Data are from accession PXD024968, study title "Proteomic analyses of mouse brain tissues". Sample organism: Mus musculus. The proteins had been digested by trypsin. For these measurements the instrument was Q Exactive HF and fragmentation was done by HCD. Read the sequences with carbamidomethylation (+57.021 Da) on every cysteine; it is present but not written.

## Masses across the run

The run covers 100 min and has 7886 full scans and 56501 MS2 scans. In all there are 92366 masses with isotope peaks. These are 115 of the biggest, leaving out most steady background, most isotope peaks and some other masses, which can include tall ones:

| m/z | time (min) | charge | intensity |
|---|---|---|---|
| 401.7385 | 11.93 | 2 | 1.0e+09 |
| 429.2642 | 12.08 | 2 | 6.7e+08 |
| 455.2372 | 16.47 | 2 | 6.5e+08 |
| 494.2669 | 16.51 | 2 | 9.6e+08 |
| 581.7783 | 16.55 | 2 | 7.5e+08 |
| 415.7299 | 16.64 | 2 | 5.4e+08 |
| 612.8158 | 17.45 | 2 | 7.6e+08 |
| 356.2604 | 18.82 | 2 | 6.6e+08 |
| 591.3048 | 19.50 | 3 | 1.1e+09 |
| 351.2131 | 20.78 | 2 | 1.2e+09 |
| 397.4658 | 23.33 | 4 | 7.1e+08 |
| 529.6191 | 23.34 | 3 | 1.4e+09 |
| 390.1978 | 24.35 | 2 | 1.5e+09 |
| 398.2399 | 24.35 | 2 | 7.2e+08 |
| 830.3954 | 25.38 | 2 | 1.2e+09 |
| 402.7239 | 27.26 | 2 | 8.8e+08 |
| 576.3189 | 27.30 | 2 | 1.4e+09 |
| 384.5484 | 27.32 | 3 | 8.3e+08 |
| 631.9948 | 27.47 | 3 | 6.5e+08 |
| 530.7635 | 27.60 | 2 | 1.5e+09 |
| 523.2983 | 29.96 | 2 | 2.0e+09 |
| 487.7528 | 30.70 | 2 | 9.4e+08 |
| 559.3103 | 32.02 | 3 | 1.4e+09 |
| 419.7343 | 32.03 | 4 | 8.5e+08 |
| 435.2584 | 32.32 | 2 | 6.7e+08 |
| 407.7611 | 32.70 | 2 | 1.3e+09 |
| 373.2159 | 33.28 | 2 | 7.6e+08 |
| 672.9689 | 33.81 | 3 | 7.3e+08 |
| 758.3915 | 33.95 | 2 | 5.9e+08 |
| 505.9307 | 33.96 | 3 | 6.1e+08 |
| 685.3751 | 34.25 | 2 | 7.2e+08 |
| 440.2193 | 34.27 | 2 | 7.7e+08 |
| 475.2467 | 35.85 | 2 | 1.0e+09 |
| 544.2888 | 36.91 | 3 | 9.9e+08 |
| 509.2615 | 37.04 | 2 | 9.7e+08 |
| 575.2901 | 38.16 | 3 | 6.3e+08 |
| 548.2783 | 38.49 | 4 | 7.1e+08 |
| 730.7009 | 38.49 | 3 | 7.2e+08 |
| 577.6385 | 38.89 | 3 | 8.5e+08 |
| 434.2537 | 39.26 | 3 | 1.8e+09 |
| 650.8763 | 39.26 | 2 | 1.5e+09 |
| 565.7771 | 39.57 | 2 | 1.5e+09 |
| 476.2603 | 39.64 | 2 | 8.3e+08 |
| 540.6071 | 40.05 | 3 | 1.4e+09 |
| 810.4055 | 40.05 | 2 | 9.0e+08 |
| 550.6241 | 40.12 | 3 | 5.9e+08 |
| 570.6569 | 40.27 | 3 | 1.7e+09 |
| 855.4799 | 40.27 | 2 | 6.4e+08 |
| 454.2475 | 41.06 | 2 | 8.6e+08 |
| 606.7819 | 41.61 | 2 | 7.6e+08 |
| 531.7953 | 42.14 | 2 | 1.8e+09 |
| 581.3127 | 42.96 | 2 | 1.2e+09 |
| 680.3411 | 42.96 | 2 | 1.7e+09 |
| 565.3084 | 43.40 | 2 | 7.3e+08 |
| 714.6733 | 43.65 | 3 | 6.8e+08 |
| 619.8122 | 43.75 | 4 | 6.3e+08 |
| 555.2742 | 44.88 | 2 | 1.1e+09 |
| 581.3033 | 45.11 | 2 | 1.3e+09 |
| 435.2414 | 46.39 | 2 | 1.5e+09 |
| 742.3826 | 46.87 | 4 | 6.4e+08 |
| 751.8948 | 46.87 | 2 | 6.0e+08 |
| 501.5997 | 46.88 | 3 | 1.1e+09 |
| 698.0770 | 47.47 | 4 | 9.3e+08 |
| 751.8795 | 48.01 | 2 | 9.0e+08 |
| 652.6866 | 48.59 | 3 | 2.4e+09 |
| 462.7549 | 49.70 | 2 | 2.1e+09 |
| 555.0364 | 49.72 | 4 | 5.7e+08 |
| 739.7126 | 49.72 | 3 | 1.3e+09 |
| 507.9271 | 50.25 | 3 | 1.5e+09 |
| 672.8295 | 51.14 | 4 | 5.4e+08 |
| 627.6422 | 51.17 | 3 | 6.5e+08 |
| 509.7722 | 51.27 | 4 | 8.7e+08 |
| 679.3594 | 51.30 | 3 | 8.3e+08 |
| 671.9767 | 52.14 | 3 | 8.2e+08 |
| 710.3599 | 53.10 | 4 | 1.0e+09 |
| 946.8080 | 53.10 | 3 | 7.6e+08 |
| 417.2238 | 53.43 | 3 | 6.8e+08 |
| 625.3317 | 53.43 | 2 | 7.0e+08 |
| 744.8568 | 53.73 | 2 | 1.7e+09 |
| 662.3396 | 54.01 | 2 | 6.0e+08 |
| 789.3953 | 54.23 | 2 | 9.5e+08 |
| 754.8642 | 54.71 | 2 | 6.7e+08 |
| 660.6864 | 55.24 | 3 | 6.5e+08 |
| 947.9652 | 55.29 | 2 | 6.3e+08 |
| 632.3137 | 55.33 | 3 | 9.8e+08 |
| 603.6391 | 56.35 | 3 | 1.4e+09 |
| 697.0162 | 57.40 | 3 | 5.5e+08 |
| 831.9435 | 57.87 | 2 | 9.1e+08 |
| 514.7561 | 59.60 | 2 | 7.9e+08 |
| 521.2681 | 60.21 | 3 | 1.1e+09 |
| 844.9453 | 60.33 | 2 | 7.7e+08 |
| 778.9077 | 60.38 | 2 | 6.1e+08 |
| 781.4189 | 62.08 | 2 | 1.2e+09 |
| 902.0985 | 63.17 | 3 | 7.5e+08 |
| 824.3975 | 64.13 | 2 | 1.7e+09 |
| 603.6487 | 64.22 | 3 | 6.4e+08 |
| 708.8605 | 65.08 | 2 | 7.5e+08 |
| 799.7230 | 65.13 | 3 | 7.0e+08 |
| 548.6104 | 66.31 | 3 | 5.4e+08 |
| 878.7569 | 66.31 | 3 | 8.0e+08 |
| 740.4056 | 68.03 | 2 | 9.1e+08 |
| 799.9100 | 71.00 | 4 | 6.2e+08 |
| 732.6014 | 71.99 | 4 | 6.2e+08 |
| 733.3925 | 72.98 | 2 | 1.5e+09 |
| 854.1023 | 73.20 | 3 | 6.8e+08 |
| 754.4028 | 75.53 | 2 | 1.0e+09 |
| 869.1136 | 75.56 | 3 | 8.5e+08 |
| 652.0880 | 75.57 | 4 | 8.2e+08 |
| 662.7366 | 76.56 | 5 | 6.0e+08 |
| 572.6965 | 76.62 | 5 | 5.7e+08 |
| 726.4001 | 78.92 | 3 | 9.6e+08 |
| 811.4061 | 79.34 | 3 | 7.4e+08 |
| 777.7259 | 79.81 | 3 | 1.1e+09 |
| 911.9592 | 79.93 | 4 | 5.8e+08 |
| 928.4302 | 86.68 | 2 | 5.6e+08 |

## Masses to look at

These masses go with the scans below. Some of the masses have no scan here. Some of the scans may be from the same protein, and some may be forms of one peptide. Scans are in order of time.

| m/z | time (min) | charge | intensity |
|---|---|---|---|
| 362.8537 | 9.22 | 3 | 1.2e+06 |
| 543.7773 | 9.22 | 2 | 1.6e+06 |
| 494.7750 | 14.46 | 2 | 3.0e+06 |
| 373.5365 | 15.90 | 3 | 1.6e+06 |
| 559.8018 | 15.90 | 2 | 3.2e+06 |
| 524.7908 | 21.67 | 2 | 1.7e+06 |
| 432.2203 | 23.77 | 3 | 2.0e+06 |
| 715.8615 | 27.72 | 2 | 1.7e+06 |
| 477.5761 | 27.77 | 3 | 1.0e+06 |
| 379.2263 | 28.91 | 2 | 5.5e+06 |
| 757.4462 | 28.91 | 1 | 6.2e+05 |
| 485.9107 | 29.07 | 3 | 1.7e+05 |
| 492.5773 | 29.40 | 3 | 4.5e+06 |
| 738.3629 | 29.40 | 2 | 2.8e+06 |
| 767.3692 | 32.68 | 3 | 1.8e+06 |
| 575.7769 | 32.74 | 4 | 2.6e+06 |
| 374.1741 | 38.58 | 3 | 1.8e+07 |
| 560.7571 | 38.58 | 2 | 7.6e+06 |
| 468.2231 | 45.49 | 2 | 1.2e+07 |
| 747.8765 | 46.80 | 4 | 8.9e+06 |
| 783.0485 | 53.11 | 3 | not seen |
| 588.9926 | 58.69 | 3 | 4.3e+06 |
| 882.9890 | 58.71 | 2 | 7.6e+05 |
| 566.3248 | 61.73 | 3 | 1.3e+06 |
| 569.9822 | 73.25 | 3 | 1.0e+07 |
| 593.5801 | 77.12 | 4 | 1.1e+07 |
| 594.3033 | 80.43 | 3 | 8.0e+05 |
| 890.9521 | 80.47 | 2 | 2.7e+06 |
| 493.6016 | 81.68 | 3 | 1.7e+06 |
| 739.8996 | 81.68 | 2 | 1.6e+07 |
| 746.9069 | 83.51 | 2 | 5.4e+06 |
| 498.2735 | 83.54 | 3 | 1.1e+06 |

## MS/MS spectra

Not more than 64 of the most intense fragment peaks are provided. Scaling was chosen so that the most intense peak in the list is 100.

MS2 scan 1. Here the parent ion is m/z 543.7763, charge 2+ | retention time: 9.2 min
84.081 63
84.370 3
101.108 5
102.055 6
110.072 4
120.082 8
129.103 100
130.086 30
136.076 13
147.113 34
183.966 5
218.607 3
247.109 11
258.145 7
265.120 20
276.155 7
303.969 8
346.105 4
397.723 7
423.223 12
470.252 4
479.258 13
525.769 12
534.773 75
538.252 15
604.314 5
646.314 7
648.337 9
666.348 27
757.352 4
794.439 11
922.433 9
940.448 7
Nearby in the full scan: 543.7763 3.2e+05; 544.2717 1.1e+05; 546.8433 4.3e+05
Leading candidate: EYKKDFEK [secure]
Protein: Nebulin (Neb, A0A571BF58)
Peak annotations: 84.081: Imm-K-NH3, 101.108: Imm-K, 102.055: a1, 120.082: Imm-F, 129.103: y1-H2O, 130.086: y1-NH3, 136.076: Imm-Y, 147.113: y1, 258.145: y2-H2O, 265.120: a2, 276.155: y2, 397.723: y6²⁺, 423.223: y3, 470.252: y7-H2O²⁺, 479.258: y7²⁺, 534.773: parent-H2O²⁺, 538.252: y4, 646.314: b5-H2O, 648.337: y5-H2O, 666.348: y5, 794.439: y6, 922.433: b7-H2O, 940.448: b7

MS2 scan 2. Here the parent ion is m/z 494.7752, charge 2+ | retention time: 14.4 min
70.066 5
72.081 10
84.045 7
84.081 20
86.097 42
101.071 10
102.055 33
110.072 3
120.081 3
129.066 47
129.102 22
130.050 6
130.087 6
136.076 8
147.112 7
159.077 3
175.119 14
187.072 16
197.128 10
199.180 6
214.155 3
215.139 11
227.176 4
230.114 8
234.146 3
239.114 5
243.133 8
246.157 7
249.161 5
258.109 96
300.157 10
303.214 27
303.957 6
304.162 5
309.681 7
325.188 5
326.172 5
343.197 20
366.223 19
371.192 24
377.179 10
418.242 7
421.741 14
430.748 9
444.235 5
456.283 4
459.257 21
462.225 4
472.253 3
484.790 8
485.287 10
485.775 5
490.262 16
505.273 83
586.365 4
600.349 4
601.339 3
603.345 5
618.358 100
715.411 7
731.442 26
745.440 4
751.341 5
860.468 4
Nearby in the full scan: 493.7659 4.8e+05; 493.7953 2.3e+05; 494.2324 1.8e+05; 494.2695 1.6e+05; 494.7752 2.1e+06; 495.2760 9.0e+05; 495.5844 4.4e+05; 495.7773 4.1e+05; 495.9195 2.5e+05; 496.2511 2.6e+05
Leading candidate: AGEILSDRK [secure]
Protein: Nebulin (Neb, A0A571BF58)
Peak annotations: 84.045: Imm-E-H2O, 84.081: Imm-K-NH3, 86.097: Imm-L/I, 101.071: a2, 102.055: Imm-E, 129.066: b2, 129.102: y1-H2O, 130.087: y1-NH3, 147.112: y1, 159.077: GE-CO internal, 187.072: GE internal, 199.180: IL-CO internal, 215.139: EI-CO internal, 227.176: IL internal, 230.114: a3, 243.133: EI internal, 258.109: b3, 300.157: GEI internal, 303.214: y2, 309.681: y5²⁺, 343.197: a4, 366.223: y6²⁺, 371.192: b4, 418.242: y3, 421.741: y7-H2O²⁺, 430.748: y7²⁺, 459.257: y8²⁺, 472.253: LSDR internal, 485.775: parent-H2O²⁺, 505.273: y4, 600.349: y5-H2O, 618.358: y5, 731.442: y6

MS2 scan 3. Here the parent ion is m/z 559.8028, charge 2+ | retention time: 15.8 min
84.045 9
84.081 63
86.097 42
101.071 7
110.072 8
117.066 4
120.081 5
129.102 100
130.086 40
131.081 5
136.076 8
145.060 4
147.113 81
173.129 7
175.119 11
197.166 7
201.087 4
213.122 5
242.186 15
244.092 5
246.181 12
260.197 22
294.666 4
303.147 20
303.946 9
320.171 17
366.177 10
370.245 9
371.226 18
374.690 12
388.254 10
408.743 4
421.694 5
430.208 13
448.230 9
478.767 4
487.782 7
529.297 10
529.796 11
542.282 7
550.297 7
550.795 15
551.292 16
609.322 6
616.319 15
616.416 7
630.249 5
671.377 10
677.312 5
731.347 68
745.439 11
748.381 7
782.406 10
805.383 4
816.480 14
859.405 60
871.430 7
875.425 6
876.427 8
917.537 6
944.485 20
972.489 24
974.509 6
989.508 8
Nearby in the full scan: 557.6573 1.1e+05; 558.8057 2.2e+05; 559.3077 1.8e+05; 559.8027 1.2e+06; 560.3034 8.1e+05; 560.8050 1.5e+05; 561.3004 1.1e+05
Leading candidate: YRQPADQLK [secure]
Protein: Nebulin (Neb, A0A571BF58)
Peak annotations: 84.045: Imm-Q-NH3, 84.081: Imm-K-NH3, 86.097: Imm-L/I, 101.071: Imm-Q, 129.102: y1-H2O, 130.086: y1-NH3, 136.076: Imm-Y, 147.113: y1, 242.186: y2-H2O, 244.092: DQ internal, 260.197: y2, 303.147: b2-NH3, 320.171: b2, 366.177: b6²⁺, 370.245: y3-H2O, 371.226: y3-NH3, 388.254: y3, 421.694: b7-NH3²⁺, 430.208: b7²⁺, 448.230: b3, 550.795: parent-H2O²⁺, 551.292: parent-NH3²⁺, 616.319: b5, 671.377: y6, 731.347: b6, 782.406: y7-NH3, 859.405: b7, 972.489: b8

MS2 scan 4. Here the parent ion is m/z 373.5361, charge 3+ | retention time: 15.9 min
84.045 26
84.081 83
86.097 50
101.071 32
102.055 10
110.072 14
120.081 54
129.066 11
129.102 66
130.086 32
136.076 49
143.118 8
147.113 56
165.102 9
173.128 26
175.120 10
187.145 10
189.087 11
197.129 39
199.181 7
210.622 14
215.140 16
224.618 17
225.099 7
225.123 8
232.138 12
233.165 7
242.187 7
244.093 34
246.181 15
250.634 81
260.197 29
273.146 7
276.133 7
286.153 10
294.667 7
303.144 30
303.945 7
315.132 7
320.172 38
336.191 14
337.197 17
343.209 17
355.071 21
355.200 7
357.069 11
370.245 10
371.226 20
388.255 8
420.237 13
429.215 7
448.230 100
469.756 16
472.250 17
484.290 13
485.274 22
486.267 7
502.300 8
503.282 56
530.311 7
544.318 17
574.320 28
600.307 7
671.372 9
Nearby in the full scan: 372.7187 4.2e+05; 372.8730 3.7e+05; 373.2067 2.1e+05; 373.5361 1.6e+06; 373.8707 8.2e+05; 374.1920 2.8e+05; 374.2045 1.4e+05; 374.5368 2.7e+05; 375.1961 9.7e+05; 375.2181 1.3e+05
Same neutral mass as scan 3, in a different charge state and at about the same time. The peaks in common include scan 3's b2, b3, y1, y2, y3 and y6.
Leading candidate: YRQPADQLK [secure]
Protein: Nebulin (Neb, A0A571BF58)
Peak annotations: 84.045: Imm-Q-NH3, 84.081: Imm-K-NH3, 86.097: Imm-L/I, 101.071: Imm-Q, 129.102: y1-H2O, 130.086: y1-NH3, 136.076: Imm-Y, 147.113: y1, 224.618: b3²⁺, 242.187: y2-H2O, 244.093: DQ internal, 260.197: y2, 273.146: b4²⁺, 303.144: b2-NH3, 315.132: ADQ internal, 320.172: b2, 336.191: y6²⁺, 370.245: y3-H2O, 371.226: y3-NH3, 388.255: y3, 420.237: a3, 448.230: b3, 469.756: y8-NH3²⁺, 485.274: y4-H2O, 503.282: y4, 574.320: y5, 671.372: y6

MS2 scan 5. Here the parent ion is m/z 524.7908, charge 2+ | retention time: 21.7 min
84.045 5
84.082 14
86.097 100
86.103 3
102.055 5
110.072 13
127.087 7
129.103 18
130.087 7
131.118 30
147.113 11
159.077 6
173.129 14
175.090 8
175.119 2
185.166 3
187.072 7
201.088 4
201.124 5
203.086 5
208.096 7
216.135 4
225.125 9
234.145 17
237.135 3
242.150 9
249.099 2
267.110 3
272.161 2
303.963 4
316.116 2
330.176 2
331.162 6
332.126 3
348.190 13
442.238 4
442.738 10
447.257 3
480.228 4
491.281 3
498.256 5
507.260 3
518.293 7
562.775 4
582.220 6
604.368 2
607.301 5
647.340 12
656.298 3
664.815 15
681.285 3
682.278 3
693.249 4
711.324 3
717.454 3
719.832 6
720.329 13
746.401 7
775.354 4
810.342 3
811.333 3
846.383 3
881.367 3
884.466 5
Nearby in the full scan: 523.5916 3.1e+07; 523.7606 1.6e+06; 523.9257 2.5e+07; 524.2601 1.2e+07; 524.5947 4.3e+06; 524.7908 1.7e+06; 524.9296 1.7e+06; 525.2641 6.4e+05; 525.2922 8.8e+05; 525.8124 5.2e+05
Leading candidate: AMEIISEKK [secure]
Protein: Nebulin (Neb, A0A571BF58)
Peak annotations: 84.045: Imm-E-H2O, 84.082: Imm-K-NH3, 86.097: Imm-L/I, 102.055: Imm-E, 129.103: y1-H2O, 130.087: y1-NH3, 147.113: y1, 175.090: a2, 203.086: b2, 332.126: b3, 442.738: b8-H2O²⁺, 491.281: y4, 604.368: y5, 717.454: y6, 884.466: b8-H2O

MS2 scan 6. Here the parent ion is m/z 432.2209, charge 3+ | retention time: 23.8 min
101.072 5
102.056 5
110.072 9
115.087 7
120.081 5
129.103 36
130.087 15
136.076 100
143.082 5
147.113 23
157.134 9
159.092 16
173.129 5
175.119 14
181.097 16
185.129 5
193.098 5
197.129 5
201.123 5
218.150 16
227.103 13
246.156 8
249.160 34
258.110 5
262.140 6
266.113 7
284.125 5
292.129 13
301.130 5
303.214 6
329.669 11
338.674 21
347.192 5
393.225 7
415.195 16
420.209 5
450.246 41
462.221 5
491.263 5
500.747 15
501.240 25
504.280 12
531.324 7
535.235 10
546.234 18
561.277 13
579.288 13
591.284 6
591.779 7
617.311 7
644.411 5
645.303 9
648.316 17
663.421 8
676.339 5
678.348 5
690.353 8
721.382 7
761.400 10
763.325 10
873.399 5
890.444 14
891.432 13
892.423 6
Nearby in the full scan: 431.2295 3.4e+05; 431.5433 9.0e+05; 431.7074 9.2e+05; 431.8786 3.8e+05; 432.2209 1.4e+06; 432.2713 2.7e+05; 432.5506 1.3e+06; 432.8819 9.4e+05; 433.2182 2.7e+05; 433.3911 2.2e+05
Leading candidate: LYQEAWNKDK [secure]
Protein: Nebulin (Neb, A0A571BF58)
Peak annotations: 101.072: Imm-Q, 102.056: Imm-E, 129.103: y1-H2O, 130.087: y1-NH3, 136.076: Imm-Y, 147.113: y1, 159.092: Imm-W, 249.160: a2, 262.140: y2, 500.747: y8-H2O²⁺, 501.240: y8-NH3²⁺, 504.280: y4, 591.284: y9²⁺, 690.353: y5, 761.400: y6, 873.399: y7-NH3, 890.444: y7
Probably mixed in: REEMVLDDSAK (3+), giving 218.150: y2, 415.195: b3, 420.209: y4, 535.235: y5, 546.234: b4, 645.303: b5

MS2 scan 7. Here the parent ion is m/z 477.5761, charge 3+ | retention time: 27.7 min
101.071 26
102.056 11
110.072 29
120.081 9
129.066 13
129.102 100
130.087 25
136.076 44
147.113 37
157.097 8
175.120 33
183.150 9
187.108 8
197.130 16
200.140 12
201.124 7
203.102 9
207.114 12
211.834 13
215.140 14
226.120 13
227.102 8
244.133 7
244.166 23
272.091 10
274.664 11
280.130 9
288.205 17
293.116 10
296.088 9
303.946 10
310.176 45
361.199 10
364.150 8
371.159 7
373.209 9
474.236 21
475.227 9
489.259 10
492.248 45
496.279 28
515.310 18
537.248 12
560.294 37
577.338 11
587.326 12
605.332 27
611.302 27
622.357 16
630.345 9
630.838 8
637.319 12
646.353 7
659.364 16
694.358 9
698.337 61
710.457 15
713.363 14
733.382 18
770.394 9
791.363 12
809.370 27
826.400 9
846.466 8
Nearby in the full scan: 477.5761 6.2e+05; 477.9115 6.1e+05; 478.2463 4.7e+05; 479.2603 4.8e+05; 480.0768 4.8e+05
Leading candidate: KAYELQSDSVYK [secure]
Protein: Nebulin (Neb, A0A571BF58)
Peak annotations: 101.071: Imm-Q, 102.056: Imm-E, 129.102: y1-H2O, 130.087: y1-NH3, 136.076: Imm-Y, 147.113: y1, 200.140: b2, 310.176: y2, 364.150: AYE internal, 474.236: b4-H2O, 475.227: b4-NH3, 492.248: b4, 496.279: y4, 577.338: a5, 587.326: b5-H2O, 605.332: b5, 611.302: y5, 698.337: y6, 733.382: b6, 809.370: y7-NH3, 826.400: y7

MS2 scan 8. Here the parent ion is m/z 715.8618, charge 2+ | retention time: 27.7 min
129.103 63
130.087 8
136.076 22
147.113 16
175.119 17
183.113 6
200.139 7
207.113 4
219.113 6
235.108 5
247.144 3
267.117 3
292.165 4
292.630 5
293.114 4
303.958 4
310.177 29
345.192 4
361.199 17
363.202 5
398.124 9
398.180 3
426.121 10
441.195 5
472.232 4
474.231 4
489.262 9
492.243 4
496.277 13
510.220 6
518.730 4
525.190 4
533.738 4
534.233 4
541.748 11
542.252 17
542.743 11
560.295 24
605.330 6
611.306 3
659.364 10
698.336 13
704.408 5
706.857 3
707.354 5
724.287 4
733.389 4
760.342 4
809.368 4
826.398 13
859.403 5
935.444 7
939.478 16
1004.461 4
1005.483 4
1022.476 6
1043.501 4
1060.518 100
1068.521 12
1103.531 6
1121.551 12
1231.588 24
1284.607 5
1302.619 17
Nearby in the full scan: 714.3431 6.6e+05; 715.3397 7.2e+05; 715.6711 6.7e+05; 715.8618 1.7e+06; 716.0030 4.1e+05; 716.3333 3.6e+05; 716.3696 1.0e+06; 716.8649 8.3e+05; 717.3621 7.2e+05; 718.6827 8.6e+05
The same neutral mass as scan 7, in a different charge state and at about the same time. Recurring here: that scan's b5, b6, y1, y2, y4, y5, y6 and y7.
Leading candidate: KAYELQSDSVYK [secure]
Protein: Nebulin (Neb, A0A571BF58)
Peak annotations: 129.103: y1-H2O, 130.087: y1-NH3, 136.076: Imm-Y, 147.113: y1, 183.113: b2-NH3, 200.139: b2, 207.113: AY-CO internal, 235.108: AY internal, 292.165: y2-H2O, 293.114: YE internal, 310.177: y2, 345.192: b3-H2O, 363.202: b3, 474.231: b4-H2O, 492.243: b4, 496.277: y4, 605.330: b5, 611.306: y5, 698.336: y6, 706.857: parent-H2O²⁺, 707.354: parent-NH3²⁺, 733.389: b6, 809.368: y7-NH3, 826.398: y7, 935.444: b8, 939.478: y8, 1004.461: b9-H2O, 1022.476: b9, 1068.521: y9, 1103.531: b10-H2O, 1121.551: b10, 1231.588: y10, 1284.607: b11, 1302.619: y11

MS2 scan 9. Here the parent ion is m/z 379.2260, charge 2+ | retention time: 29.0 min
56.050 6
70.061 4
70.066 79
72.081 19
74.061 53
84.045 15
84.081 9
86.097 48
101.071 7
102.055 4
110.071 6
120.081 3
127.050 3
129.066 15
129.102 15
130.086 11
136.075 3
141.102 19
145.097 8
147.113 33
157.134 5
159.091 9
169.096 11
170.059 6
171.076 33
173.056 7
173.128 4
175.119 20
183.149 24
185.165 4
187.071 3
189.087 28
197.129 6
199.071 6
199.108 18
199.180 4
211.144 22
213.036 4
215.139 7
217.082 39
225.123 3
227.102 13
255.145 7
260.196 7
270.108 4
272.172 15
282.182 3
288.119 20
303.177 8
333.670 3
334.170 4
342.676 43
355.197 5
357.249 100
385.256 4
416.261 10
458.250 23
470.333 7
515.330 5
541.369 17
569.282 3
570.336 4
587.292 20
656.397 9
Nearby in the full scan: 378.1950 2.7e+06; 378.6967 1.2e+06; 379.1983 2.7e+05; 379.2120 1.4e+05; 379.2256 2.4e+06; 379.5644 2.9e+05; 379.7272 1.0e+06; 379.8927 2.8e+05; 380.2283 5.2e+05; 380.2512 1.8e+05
Leading candidate: TDAIPIK [secure]
Protein: Nebulin (Neb, A0A571BF58)
Peak annotations: 70.066: Imm-P, 74.061: a1, 84.081: Imm-K-NH3, 86.097: Imm-L/I, 129.102: y1-H2O, 130.086: y1-NH3, 147.113: y1, 183.149: IP-CO internal, 187.071: DA internal, 189.087: a2, 199.071: b2-H2O, 211.144: IP internal, 217.082: b2, 260.196: y2, 270.108: b3-H2O, 282.182: AIP internal, 288.119: b3, 357.249: y3, 470.333: y4, 541.369: y5, 656.397: y6

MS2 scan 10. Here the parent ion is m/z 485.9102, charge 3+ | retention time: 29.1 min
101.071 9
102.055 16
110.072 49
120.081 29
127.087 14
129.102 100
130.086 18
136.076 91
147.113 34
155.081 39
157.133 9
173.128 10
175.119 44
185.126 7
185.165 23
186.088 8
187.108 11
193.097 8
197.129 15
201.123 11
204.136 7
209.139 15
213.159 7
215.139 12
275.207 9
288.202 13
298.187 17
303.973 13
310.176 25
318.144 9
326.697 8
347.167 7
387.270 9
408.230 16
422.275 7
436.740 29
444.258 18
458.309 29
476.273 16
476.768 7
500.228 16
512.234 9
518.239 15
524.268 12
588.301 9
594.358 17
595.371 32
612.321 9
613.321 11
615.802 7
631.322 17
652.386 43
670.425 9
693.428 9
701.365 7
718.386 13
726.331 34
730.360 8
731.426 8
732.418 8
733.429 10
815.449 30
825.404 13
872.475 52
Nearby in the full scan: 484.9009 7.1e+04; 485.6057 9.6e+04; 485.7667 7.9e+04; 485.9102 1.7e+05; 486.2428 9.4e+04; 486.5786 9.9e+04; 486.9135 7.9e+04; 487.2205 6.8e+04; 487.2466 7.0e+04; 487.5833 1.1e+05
Leading candidate: KCQTLVSDVDYK [secure]
Protein: Nebulin (Neb, A0A571BF58)
Peak annotations: 101.071: Imm-Q, 129.102: y1-H2O, 130.086: y1-NH3, 136.076: Imm-Y, 147.113: y1, 310.176: y2, 500.228: b4-H2O, 518.239: b4, 524.268: y4, 631.322: b5, 726.331: y6, 825.404: y7

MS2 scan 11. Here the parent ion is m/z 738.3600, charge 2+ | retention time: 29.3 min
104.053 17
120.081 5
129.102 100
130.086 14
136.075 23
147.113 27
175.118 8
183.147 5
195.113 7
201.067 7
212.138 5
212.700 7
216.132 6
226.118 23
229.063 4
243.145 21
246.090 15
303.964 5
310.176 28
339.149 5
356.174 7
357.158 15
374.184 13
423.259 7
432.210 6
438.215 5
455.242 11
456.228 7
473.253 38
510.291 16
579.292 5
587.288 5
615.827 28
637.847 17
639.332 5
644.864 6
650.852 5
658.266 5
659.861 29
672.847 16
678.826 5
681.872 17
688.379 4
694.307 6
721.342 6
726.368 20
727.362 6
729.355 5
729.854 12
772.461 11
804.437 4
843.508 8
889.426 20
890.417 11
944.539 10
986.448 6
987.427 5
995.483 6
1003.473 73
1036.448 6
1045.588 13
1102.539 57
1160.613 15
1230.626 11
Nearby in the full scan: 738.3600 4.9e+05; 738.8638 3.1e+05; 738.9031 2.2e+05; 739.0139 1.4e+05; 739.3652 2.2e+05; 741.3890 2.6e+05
Leading candidate: MNKVNYSESLYK [secure]
Protein: Nebulin (Neb, A0A571BF58)
Peak annotations: 104.053: Imm-M, 129.102: y1-H2O, 130.086: y1-NH3, 136.075: Imm-Y, 147.113: y1, 229.063: b2-NH3, 243.145: NK internal, 246.090: b2, 310.176: y2, 356.174: b3-H2O, 357.158: b3-NH3, 374.184: b3, 423.259: y3, 455.242: b4-H2O, 456.228: b4-NH3, 473.253: b4, 510.291: y4, 587.288: b5, 615.827: y10²⁺, 639.332: y5, 672.847: y11²⁺, 726.368: y6, 729.355: parent-H2O²⁺, 729.854: parent-NH3²⁺, 889.426: y7, 986.448: y8-NH3, 1003.473: y8, 1036.448: b9-NH3, 1102.539: y9, 1230.626: y10

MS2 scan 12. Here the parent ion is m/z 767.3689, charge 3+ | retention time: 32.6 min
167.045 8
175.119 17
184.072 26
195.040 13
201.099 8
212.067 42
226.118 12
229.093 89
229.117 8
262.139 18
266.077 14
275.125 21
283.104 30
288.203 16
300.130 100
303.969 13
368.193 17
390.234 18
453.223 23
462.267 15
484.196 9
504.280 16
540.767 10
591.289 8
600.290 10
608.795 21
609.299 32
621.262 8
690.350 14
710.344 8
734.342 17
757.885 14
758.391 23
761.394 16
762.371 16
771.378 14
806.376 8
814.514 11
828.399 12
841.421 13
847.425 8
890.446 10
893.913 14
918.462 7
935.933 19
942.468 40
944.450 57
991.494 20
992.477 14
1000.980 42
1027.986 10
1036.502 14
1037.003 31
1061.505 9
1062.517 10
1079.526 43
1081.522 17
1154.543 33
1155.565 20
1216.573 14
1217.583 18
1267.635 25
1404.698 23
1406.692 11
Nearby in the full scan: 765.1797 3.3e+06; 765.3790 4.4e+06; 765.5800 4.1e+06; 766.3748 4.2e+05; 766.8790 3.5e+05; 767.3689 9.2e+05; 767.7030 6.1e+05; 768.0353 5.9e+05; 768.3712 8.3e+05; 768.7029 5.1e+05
Leading candidate: NNAITMNHHLYTEAWNKDK [secure]
Protein: Nebulin (Neb, A0A571BF58)
Peak annotations: 201.099: a2, 212.067: b2-NH3, 229.093: b2, 262.139: y2, 275.125: HH internal, 283.104: b3-NH3, 300.130: b3, 390.234: y3, 484.196: TMNH internal, 504.280: y4, 690.350: y5, 761.394: y6, 762.371: y12-H2O²⁺, 771.378: y12²⁺, 828.399: y13²⁺, 890.446: y7, 893.913: y14²⁺, 935.933: y15-NH3²⁺, 944.450: y15²⁺, 991.494: y8, 992.477: y16-NH3²⁺, 1000.980: y16²⁺, 1027.986: y17-NH3²⁺, 1036.502: y17²⁺, 1037.003: y17²⁺ iso1, 1154.543: y9, 1267.635: y10, 1404.698: y11

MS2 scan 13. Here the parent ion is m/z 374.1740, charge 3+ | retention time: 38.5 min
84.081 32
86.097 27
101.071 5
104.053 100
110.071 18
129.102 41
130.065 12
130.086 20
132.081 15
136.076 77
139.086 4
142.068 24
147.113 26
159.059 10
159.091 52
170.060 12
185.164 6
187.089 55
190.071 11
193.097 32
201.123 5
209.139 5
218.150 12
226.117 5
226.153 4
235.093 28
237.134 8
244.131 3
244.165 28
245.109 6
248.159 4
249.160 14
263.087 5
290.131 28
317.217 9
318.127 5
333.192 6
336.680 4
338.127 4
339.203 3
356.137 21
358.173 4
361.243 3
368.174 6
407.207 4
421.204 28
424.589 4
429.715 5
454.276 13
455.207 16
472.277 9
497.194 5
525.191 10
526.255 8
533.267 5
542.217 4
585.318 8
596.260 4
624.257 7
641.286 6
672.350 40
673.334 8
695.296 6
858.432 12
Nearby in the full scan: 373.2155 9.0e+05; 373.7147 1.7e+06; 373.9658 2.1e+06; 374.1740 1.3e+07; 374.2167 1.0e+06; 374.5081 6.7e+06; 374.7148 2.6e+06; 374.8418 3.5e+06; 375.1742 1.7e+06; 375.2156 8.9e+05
Leading candidate: MMWSMHVAK [secure]
Protein: Nebulin (Neb, A0A571BF58)
Peak annotations: 84.081: Imm-K-NH3, 104.053: Imm-M, 110.071: Imm-H, 129.102: y1-H2O, 130.086: y1-NH3, 147.113: y1, 159.091: Imm-W, 201.123: y2-NH3, 218.150: y2, 235.093: a2, 263.087: b2, 317.217: y3, 336.680: y6²⁺, 338.127: SMH-H2O internal, 356.137: SMH internal, 368.174: parent-H2O³⁺, 421.204: y7-NH3²⁺, 429.715: y7²⁺, 454.276: y4, 455.207: SMHV internal, 542.217: WSMH internal, 585.318: y5, 672.350: y6, 858.432: y7

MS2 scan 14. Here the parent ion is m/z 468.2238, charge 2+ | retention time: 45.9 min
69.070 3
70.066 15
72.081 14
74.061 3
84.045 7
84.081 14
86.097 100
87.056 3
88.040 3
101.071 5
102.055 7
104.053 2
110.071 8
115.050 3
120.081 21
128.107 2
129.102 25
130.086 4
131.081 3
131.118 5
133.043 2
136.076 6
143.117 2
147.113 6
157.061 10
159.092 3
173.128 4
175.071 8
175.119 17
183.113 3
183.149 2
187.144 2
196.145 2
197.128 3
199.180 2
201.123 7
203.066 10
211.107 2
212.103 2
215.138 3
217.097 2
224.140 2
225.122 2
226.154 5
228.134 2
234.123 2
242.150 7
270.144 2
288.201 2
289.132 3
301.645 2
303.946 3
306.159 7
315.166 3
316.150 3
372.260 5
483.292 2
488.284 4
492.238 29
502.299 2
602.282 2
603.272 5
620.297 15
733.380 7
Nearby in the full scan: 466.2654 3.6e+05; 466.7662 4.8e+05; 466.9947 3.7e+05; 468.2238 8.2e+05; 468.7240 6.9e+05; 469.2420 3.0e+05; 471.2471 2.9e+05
Leading candidate: SDLQWMR [secure]
Protein: Nebulin (Neb, A0A571BF58)
Peak annotations: 84.045: Imm-Q-NH3, 86.097: Imm-L/I, 88.040: Imm-D, 101.071: Imm-Q, 104.053: Imm-M, 159.092: Imm-W, 175.071: a2, 175.119: y1, 203.066: b2, 242.150: LQ internal, 289.132: y2-NH3, 306.159: y2, 316.150: b3, 492.238: y3, 602.282: y4-H2O, 603.272: y4-NH3, 620.297: y4, 733.380: y5

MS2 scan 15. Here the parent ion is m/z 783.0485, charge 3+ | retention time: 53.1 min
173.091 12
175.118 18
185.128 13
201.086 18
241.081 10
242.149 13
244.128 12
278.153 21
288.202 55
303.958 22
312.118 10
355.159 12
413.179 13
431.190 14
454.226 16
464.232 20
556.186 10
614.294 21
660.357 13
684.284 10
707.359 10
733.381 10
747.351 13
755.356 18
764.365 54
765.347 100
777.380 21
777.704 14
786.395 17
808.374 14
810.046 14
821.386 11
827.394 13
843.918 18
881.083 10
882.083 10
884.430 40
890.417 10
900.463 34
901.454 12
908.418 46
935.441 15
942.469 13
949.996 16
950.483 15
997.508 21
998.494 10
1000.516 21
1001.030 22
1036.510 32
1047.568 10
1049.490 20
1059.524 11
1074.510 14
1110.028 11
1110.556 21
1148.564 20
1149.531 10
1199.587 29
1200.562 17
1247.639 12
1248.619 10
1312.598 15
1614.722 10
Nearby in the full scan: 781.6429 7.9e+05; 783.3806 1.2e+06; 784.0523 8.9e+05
Leading candidate: KAYELQSDNVYKSDLEWMK [secure]
Protein: Nebulin (Neb, A0A571BF58)
Peak annotations: 278.153: y2, 464.232: y3, 733.381: b6, 755.356: b13-NH3²⁺, 764.365: y12²⁺, 777.380: parent-NH3³⁺, 821.386: y6, 890.417: y7-H2O, 908.418: y7, 935.441: b8, 942.469: b16²⁺, 1036.510: y8, 1049.490: b9, 1074.510: y17²⁺, 1110.028: y18²⁺, 1148.564: b10, 1199.587: y9, 1614.722: y13

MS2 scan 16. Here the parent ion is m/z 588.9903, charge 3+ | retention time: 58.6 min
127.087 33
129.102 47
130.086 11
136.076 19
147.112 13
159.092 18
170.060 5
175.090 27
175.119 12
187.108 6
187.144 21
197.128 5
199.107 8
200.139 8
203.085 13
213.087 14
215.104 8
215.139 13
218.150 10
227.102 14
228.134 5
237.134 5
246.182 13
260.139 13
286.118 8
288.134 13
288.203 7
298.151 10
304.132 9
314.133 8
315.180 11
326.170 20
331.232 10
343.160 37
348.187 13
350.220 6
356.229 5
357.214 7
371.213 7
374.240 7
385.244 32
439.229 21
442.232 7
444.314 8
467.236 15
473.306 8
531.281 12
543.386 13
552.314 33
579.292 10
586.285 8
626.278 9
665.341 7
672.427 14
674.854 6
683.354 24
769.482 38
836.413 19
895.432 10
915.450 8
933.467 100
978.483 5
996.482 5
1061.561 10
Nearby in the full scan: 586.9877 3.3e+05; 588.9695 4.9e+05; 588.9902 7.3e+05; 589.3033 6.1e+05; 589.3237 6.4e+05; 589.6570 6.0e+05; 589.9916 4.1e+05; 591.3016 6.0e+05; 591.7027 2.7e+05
Leading candidate: TTVHIMPDTPEVILAK [secure]
Protein: Nebulin (Neb, A0A571BF58)
Peak annotations: 129.102: y1-H2O, 130.086: y1-NH3, 147.112: y1, 200.139: y2-H2O, 218.150: y2, 314.133: PDT internal, 326.170: PEV internal, 331.232: y3, 350.220: VHI internal, 385.244: y7²⁺, 439.229: b4, 444.314: y4, 543.386: y5, 552.314: b5, 665.341: b6-H2O, 672.427: y6, 683.354: b6, 769.482: y7, 895.432: b8, 996.482: b9

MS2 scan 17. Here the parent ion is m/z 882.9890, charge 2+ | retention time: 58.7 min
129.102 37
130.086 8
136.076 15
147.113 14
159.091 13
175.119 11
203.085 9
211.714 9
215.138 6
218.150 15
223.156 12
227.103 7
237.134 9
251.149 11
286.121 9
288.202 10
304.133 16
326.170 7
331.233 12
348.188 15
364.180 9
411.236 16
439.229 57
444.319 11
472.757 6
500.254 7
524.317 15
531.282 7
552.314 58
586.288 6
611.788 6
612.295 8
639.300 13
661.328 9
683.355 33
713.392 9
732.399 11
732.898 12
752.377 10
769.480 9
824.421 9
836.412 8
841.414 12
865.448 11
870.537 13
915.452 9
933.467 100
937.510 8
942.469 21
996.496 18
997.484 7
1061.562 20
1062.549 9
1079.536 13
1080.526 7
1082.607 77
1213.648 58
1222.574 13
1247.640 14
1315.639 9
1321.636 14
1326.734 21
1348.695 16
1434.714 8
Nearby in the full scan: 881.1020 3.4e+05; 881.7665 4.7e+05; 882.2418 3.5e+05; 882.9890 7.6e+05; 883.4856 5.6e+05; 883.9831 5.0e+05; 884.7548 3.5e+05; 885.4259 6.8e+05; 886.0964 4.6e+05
The same neutral mass as scan 16, in a different charge state and at about the same time. Shared peaks include that scan's b4, b5, b6, y1, y2, y3, y4 and y7.
Leading candidate: TTVHIMPDTPEVILAK [probable]
Protein: Nebulin (Neb, A0A571BF58)
Peak annotations: 129.102: y1-H2O, 130.086: y1-NH3, 147.113: y1, 218.150: y2, 223.156: HI-CO internal, 227.103: PE internal, 237.134: VH internal, 251.149: HI internal, 326.170: PEV internal, 331.233: y3, 411.236: a4, 439.229: b4, 444.319: y4, 524.317: a5, 552.314: b5, 611.788: b11²⁺, 612.295: b11²⁺ iso1, 639.300: PDTPEV internal, 661.328: b12²⁺, 683.355: b6, 732.399: y13²⁺, 732.898: y13²⁺ iso1, 769.480: y7, 870.537: y8, 1082.607: y10, 1213.648: y11, 1222.574: b11, 1321.636: b12, 1326.734: y12

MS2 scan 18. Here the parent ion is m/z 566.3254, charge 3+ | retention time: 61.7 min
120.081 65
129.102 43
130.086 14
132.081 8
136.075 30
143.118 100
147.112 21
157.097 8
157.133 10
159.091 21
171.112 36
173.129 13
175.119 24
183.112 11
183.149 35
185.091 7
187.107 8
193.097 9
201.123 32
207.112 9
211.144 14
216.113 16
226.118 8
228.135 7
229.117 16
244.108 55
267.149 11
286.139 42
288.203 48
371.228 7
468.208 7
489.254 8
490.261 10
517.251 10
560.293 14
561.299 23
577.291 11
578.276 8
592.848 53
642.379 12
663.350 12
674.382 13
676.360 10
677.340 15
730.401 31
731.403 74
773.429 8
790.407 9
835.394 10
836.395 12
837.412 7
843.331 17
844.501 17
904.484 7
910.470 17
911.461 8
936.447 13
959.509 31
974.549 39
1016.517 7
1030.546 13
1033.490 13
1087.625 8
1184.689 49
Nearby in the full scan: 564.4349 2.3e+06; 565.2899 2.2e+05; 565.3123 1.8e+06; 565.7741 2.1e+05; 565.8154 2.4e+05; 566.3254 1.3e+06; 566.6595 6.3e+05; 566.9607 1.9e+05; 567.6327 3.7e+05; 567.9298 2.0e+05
Leading candidate: GIGWVPIGSVEVEKVK [probable]
Protein: Nebulin (Neb, A0A571BF58)
Peak annotations: 129.102: y1-H2O, 130.086: y1-NH3, 143.118: a2, 147.112: y1, 159.091: Imm-W, 171.112: b2, 228.135: b3, 592.848: y11²⁺, 642.379: y12²⁺, 974.549: y9, 1087.625: y10, 1184.689: y11
Probably mixed in: VADIGLAAWGR (2+), giving 175.119: y1, 286.139: b3, 489.254: y4, 560.293: y5, 730.401: y7

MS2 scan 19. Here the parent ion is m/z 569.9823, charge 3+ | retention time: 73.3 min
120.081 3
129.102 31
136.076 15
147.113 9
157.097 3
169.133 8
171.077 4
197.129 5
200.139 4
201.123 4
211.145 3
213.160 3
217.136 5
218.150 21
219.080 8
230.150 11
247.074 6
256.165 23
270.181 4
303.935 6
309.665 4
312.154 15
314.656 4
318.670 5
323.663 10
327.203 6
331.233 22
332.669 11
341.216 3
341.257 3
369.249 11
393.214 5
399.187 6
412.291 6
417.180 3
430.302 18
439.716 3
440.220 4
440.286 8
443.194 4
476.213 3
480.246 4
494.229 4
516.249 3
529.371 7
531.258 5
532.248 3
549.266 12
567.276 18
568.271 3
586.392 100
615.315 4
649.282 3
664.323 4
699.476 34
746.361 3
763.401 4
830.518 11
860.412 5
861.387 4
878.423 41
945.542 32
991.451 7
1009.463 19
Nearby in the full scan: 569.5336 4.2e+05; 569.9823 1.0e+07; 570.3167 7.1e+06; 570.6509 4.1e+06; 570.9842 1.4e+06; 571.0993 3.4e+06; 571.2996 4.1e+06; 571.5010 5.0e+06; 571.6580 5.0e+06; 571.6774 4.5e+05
Leading candidate: TKYSSPVDMLGVVLAK [secure]
Protein: Nebulin (Neb, A0A571BF58)
Peak annotations: 129.102: y1-H2O, 136.076: Imm-Y, 147.113: y1, 157.097: GV internal, 169.133: PV-CO internal, 197.129: PV internal, 200.139: y2-H2O, 201.123: y2-NH3, 213.160: VL internal, 218.150: y2, 219.080: DM-CO internal, 230.150: b2, 247.074: DM internal, 256.165: GVV internal, 270.181: LGV internal, 312.154: PVD internal, 323.663: b6-H2O²⁺, 331.233: y3, 332.669: b6²⁺, 369.249: LGVV internal, 393.214: b3, 399.187: SPVD internal, 412.291: y4-H2O, 417.180: DMLG internal, 430.302: y4, 439.716: b8²⁺, 443.194: PVDM internal, 480.246: b4, 529.371: y5, 549.266: b5-H2O, 567.276: b5, 586.392: y6, 664.323: b6, 699.476: y7, 763.401: b7, 830.518: y8, 860.412: b8-H2O, 878.423: b8, 945.542: y9, 991.451: b9-H2O, 1009.463: b9

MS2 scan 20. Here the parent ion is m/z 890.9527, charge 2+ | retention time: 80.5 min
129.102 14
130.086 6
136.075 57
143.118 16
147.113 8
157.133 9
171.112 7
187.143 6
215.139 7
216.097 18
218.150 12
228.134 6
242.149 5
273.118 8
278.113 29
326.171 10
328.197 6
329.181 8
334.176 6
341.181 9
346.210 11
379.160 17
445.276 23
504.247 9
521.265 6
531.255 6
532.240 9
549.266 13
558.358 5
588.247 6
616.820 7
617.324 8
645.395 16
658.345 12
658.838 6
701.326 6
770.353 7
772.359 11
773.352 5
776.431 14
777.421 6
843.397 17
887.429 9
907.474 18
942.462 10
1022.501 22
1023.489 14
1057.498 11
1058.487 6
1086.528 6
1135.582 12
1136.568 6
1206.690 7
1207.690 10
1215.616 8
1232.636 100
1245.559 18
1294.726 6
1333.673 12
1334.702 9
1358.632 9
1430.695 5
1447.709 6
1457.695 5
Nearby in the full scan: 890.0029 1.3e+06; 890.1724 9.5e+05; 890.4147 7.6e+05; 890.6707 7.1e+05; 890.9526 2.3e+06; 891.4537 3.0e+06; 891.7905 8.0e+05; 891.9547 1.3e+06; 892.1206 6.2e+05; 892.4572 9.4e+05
Leading candidate: GIYNTPLDMMSIVQAK [secure]
Protein: Nebulin (Neb, A0A571BF58)
Peak annotations: 129.102: y1-H2O, 130.086: y1-NH3, 136.075: Imm-Y, 143.118: a2, 147.113: y1, 171.112: b2, 216.097: NT internal, 218.150: y2, 228.134: VQ internal, 278.113: YN internal, 326.171: PLD internal, 328.197: y3-H2O, 329.181: y3-NH3, 334.176: b3, 346.210: y3, 379.160: YNT internal, 445.276: y4, 531.255: b5-H2O, 532.240: b5-NH3, 549.266: b5, 558.358: y5, 588.247: PLDMM internal, 616.820: y11²⁺, 617.324: y11²⁺ iso1, 645.395: y6, 658.345: y12-H2O²⁺, 658.838: y12-NH3²⁺, 776.431: y7, 907.474: y8, 1022.501: y9, 1135.582: y10, 1215.616: y11-NH3, 1232.636: y11, 1333.673: y12, 1430.695: y13-NH3, 1447.709: y13
Probably mixed in: TAIQAAGYPDKVVIGMDVAASEFYR (3+), giving 701.326: y5, 772.359: y6, 843.397: y7, 942.462: y8, 1057.498: y9, 1245.559: y11, 1358.632: y12

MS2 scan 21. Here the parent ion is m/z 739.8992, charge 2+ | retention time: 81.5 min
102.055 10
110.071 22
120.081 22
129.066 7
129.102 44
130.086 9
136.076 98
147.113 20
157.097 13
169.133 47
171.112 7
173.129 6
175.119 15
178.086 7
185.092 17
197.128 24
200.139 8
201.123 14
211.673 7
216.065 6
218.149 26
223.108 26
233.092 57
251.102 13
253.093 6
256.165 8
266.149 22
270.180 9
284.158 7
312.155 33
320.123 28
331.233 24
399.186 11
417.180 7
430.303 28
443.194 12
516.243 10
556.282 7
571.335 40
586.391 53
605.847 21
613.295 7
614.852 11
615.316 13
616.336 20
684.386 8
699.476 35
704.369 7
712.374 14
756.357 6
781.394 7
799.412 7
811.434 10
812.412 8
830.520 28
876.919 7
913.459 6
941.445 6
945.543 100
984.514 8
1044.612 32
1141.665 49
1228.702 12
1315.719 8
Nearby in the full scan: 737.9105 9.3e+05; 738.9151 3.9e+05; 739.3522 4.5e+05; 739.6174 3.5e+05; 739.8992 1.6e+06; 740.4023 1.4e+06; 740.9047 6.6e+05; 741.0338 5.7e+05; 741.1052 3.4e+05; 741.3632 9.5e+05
Relative to scan 19, this peptide measures about 229.14 Da lighter. The peaks in common include scan 19's y1, y2, y3, y4, y6, y7, y8 and y9. Shifted by that mass: that scan's b4 to 251.102 (b2 here).
Leading candidate: YSSPVDMLGVVLAK [secure]
Protein: Nebulin (Neb, A0A571BF58)
Peak annotations: 129.102: y1-H2O, 130.086: y1-NH3, 136.076: Imm-Y, 147.113: y1, 157.097: GV internal, 169.133: PV-CO internal, 171.112: LG internal, 185.092: SP internal, 197.128: PV internal, 200.139: y2-H2O, 201.123: y2-NH3, 218.149: y2, 223.108: a2, 233.092: b2-H2O, 251.102: b2, 256.165: GVV internal, 266.149: SPV-H2O internal, 270.180: LGV internal, 284.158: SPV internal, 312.155: PVD internal, 320.123: b3-H2O, 331.233: y3, 399.186: SPVD internal, 417.180: b4-H2O, 430.303: y4, 443.194: PVDM internal, 516.243: b5-H2O, 556.282: PVDML internal, 571.335: y11²⁺, 586.391: y6, 605.847: y12-H2O²⁺, 614.852: y12²⁺, 699.476: y7, 830.520: y8, 945.543: y9, 1044.612: y10, 1141.665: y11, 1228.702: y12, 1315.719: y13

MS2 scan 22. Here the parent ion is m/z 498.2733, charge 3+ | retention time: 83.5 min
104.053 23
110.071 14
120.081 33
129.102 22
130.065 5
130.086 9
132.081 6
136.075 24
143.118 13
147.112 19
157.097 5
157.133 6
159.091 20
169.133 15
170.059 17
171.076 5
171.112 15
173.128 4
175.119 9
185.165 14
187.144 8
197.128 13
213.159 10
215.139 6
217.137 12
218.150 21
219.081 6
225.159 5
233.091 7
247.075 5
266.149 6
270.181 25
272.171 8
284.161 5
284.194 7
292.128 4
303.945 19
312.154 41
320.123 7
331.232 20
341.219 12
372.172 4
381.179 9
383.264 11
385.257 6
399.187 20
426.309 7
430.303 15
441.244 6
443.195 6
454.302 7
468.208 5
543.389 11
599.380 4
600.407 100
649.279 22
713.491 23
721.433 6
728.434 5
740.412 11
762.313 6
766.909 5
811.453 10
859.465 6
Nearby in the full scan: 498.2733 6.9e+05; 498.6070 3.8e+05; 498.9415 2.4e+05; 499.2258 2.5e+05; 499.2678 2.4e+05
Leading candidate: YSSPVDMLGIVLAK [secure]
Protein: Nebulin (Neb, A0A571BF58)
Peak annotations: 104.053: Imm-M, 129.102: y1-H2O, 130.086: y1-NH3, 136.075: Imm-Y, 147.112: y1, 218.150: y2, 233.091: b2-H2O, 266.149: SPV-H2O internal, 270.181: GIV internal, 284.161: SPV internal, 284.194: LGI internal, 312.154: PVD internal, 320.123: b3-H2O, 331.232: y3, 383.264: LGIV internal, 399.187: SPVD internal, 430.303: y4, 443.195: PVDM internal, 543.389: y5, 600.407: y6, 649.279: b6, 713.491: y7, 762.313: b7-H2O

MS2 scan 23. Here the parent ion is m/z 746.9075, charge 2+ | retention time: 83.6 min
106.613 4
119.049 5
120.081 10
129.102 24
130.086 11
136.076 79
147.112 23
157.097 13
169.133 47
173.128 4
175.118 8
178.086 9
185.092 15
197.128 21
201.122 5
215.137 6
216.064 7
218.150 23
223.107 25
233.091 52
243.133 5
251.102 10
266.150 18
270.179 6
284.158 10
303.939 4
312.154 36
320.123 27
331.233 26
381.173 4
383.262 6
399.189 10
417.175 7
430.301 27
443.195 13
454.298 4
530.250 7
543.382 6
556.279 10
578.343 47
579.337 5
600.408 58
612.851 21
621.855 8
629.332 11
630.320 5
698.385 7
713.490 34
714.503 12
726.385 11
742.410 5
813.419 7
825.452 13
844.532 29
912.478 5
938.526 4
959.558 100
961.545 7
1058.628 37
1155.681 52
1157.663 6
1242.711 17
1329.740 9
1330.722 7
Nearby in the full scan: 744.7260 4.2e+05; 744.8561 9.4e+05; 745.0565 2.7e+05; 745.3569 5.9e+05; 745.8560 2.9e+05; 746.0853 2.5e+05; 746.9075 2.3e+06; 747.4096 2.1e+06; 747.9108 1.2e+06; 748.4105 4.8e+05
The same neutral mass as scan 22, in a different charge state and at about the same time. Shared peaks include scan 22's y1, y2, y3, y4, y5, y6 and y7.
Leading candidate: YSSPVDMLGIVLAK [secure]
Protein: Nebulin (Neb, A0A571BF58)
Peak annotations: 129.102: y1-H2O, 130.086: y1-NH3, 136.076: Imm-Y, 147.112: y1, 157.097: SP-CO internal, 169.133: PV-CO internal, 185.092: SP internal, 197.128: PV internal, 201.122: y2-NH3, 218.150: y2, 223.107: a2, 233.091: b2-H2O, 251.102: b2, 266.150: SPV-H2O internal, 270.179: GIV internal, 284.158: SPV internal, 312.154: PVD internal, 320.123: b3-H2O, 331.233: y3, 383.262: LGIV internal, 399.189: SPVD internal, 417.175: b4-H2O, 430.301: y4, 443.195: PVDM internal, 543.382: y5, 556.279: PVDML internal, 578.343: y11²⁺, 600.408: y6, 612.851: y12-H2O²⁺, 621.855: y12²⁺, 713.490: y7, 844.532: y8, 959.558: y9, 1058.628: y10, 1155.681: y11, 1242.711: y12, 1329.740: y13

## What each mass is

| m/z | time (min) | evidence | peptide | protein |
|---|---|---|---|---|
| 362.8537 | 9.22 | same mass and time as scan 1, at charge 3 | EYKKDFEK | Neb |
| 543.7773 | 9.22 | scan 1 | EYKKDFEK | Neb |
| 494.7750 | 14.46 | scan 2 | AGEILSDRK | Neb |
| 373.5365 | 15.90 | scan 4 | YRQPADQLK | Neb |
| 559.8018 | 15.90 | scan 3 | YRQPADQLK | Neb |
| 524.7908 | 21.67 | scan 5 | AMEIISEKK | Neb |
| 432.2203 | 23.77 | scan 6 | LYQEAWNKDK | Neb |
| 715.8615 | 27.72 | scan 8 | KAYELQSDSVYK | Neb |
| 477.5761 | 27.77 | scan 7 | KAYELQSDSVYK | Neb |
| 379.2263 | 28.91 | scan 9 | TDAIPIK | Neb |
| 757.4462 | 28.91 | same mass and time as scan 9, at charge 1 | TDAIPIK | Neb |
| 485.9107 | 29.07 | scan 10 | KCQTLVSDVDYK | Neb |
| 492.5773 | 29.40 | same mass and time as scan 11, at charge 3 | MNKVNYSESLYK | Neb |
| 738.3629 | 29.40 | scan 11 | MNKVNYSESLYK | Neb |
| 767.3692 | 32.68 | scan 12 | NNAITMNHHLYTEAWNKDK | Neb |
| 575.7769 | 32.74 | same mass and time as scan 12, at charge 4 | NNAITMNHHLYTEAWNKDK | Neb |
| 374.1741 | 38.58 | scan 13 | MMWSMHVAK | Neb |
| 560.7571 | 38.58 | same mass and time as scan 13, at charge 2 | MMWSMHVAK | Neb |
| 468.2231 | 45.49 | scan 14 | SDLQWMR | Neb |
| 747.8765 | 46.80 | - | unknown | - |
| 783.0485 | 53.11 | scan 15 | KAYELQSDNVYKSDLEWMK | Neb |
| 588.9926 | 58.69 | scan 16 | TTVHIMPDTPEVILAK | Neb |
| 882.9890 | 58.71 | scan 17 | TTVHIMPDTPEVILAK | Neb |
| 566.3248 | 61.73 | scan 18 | GIGWVPIGSVEVEKVK | Neb |
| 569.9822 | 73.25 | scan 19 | TKYSSPVDMLGVVLAK | Neb |
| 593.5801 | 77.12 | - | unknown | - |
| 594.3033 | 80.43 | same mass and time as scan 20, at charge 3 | GIYNTPLDMMSIVQAK | Neb |
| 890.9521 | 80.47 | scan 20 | GIYNTPLDMMSIVQAK | Neb |
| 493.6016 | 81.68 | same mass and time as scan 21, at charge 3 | YSSPVDMLGVVLAK | Neb |
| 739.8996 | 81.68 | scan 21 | YSSPVDMLGVVLAK | Neb |
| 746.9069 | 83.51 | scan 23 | YSSPVDMLGIVLAK | Neb |
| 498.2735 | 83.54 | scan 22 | YSSPVDMLGIVLAK | Neb |

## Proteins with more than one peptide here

- Scans 1, 2, 3, 4, 5, 6, 7, 8, 9, 10, 11, 12, 13, 14, 15, 16, 17, 18, 19, 20, 21, 22 and 23: 19 peptides of Nebulin (Neb, A0A571BF58). These scans cover residues 1946-1954, 2039-2045, 2340-2347, 2569-2577, 2593-2608, 2708-2742, 2895-2901, 2986-2997, 3567-3592, 3874-3889, 3891-3908, 4098-4109, 4175-4184, 4294-4309 and 4341-4359 of its 7523 residues.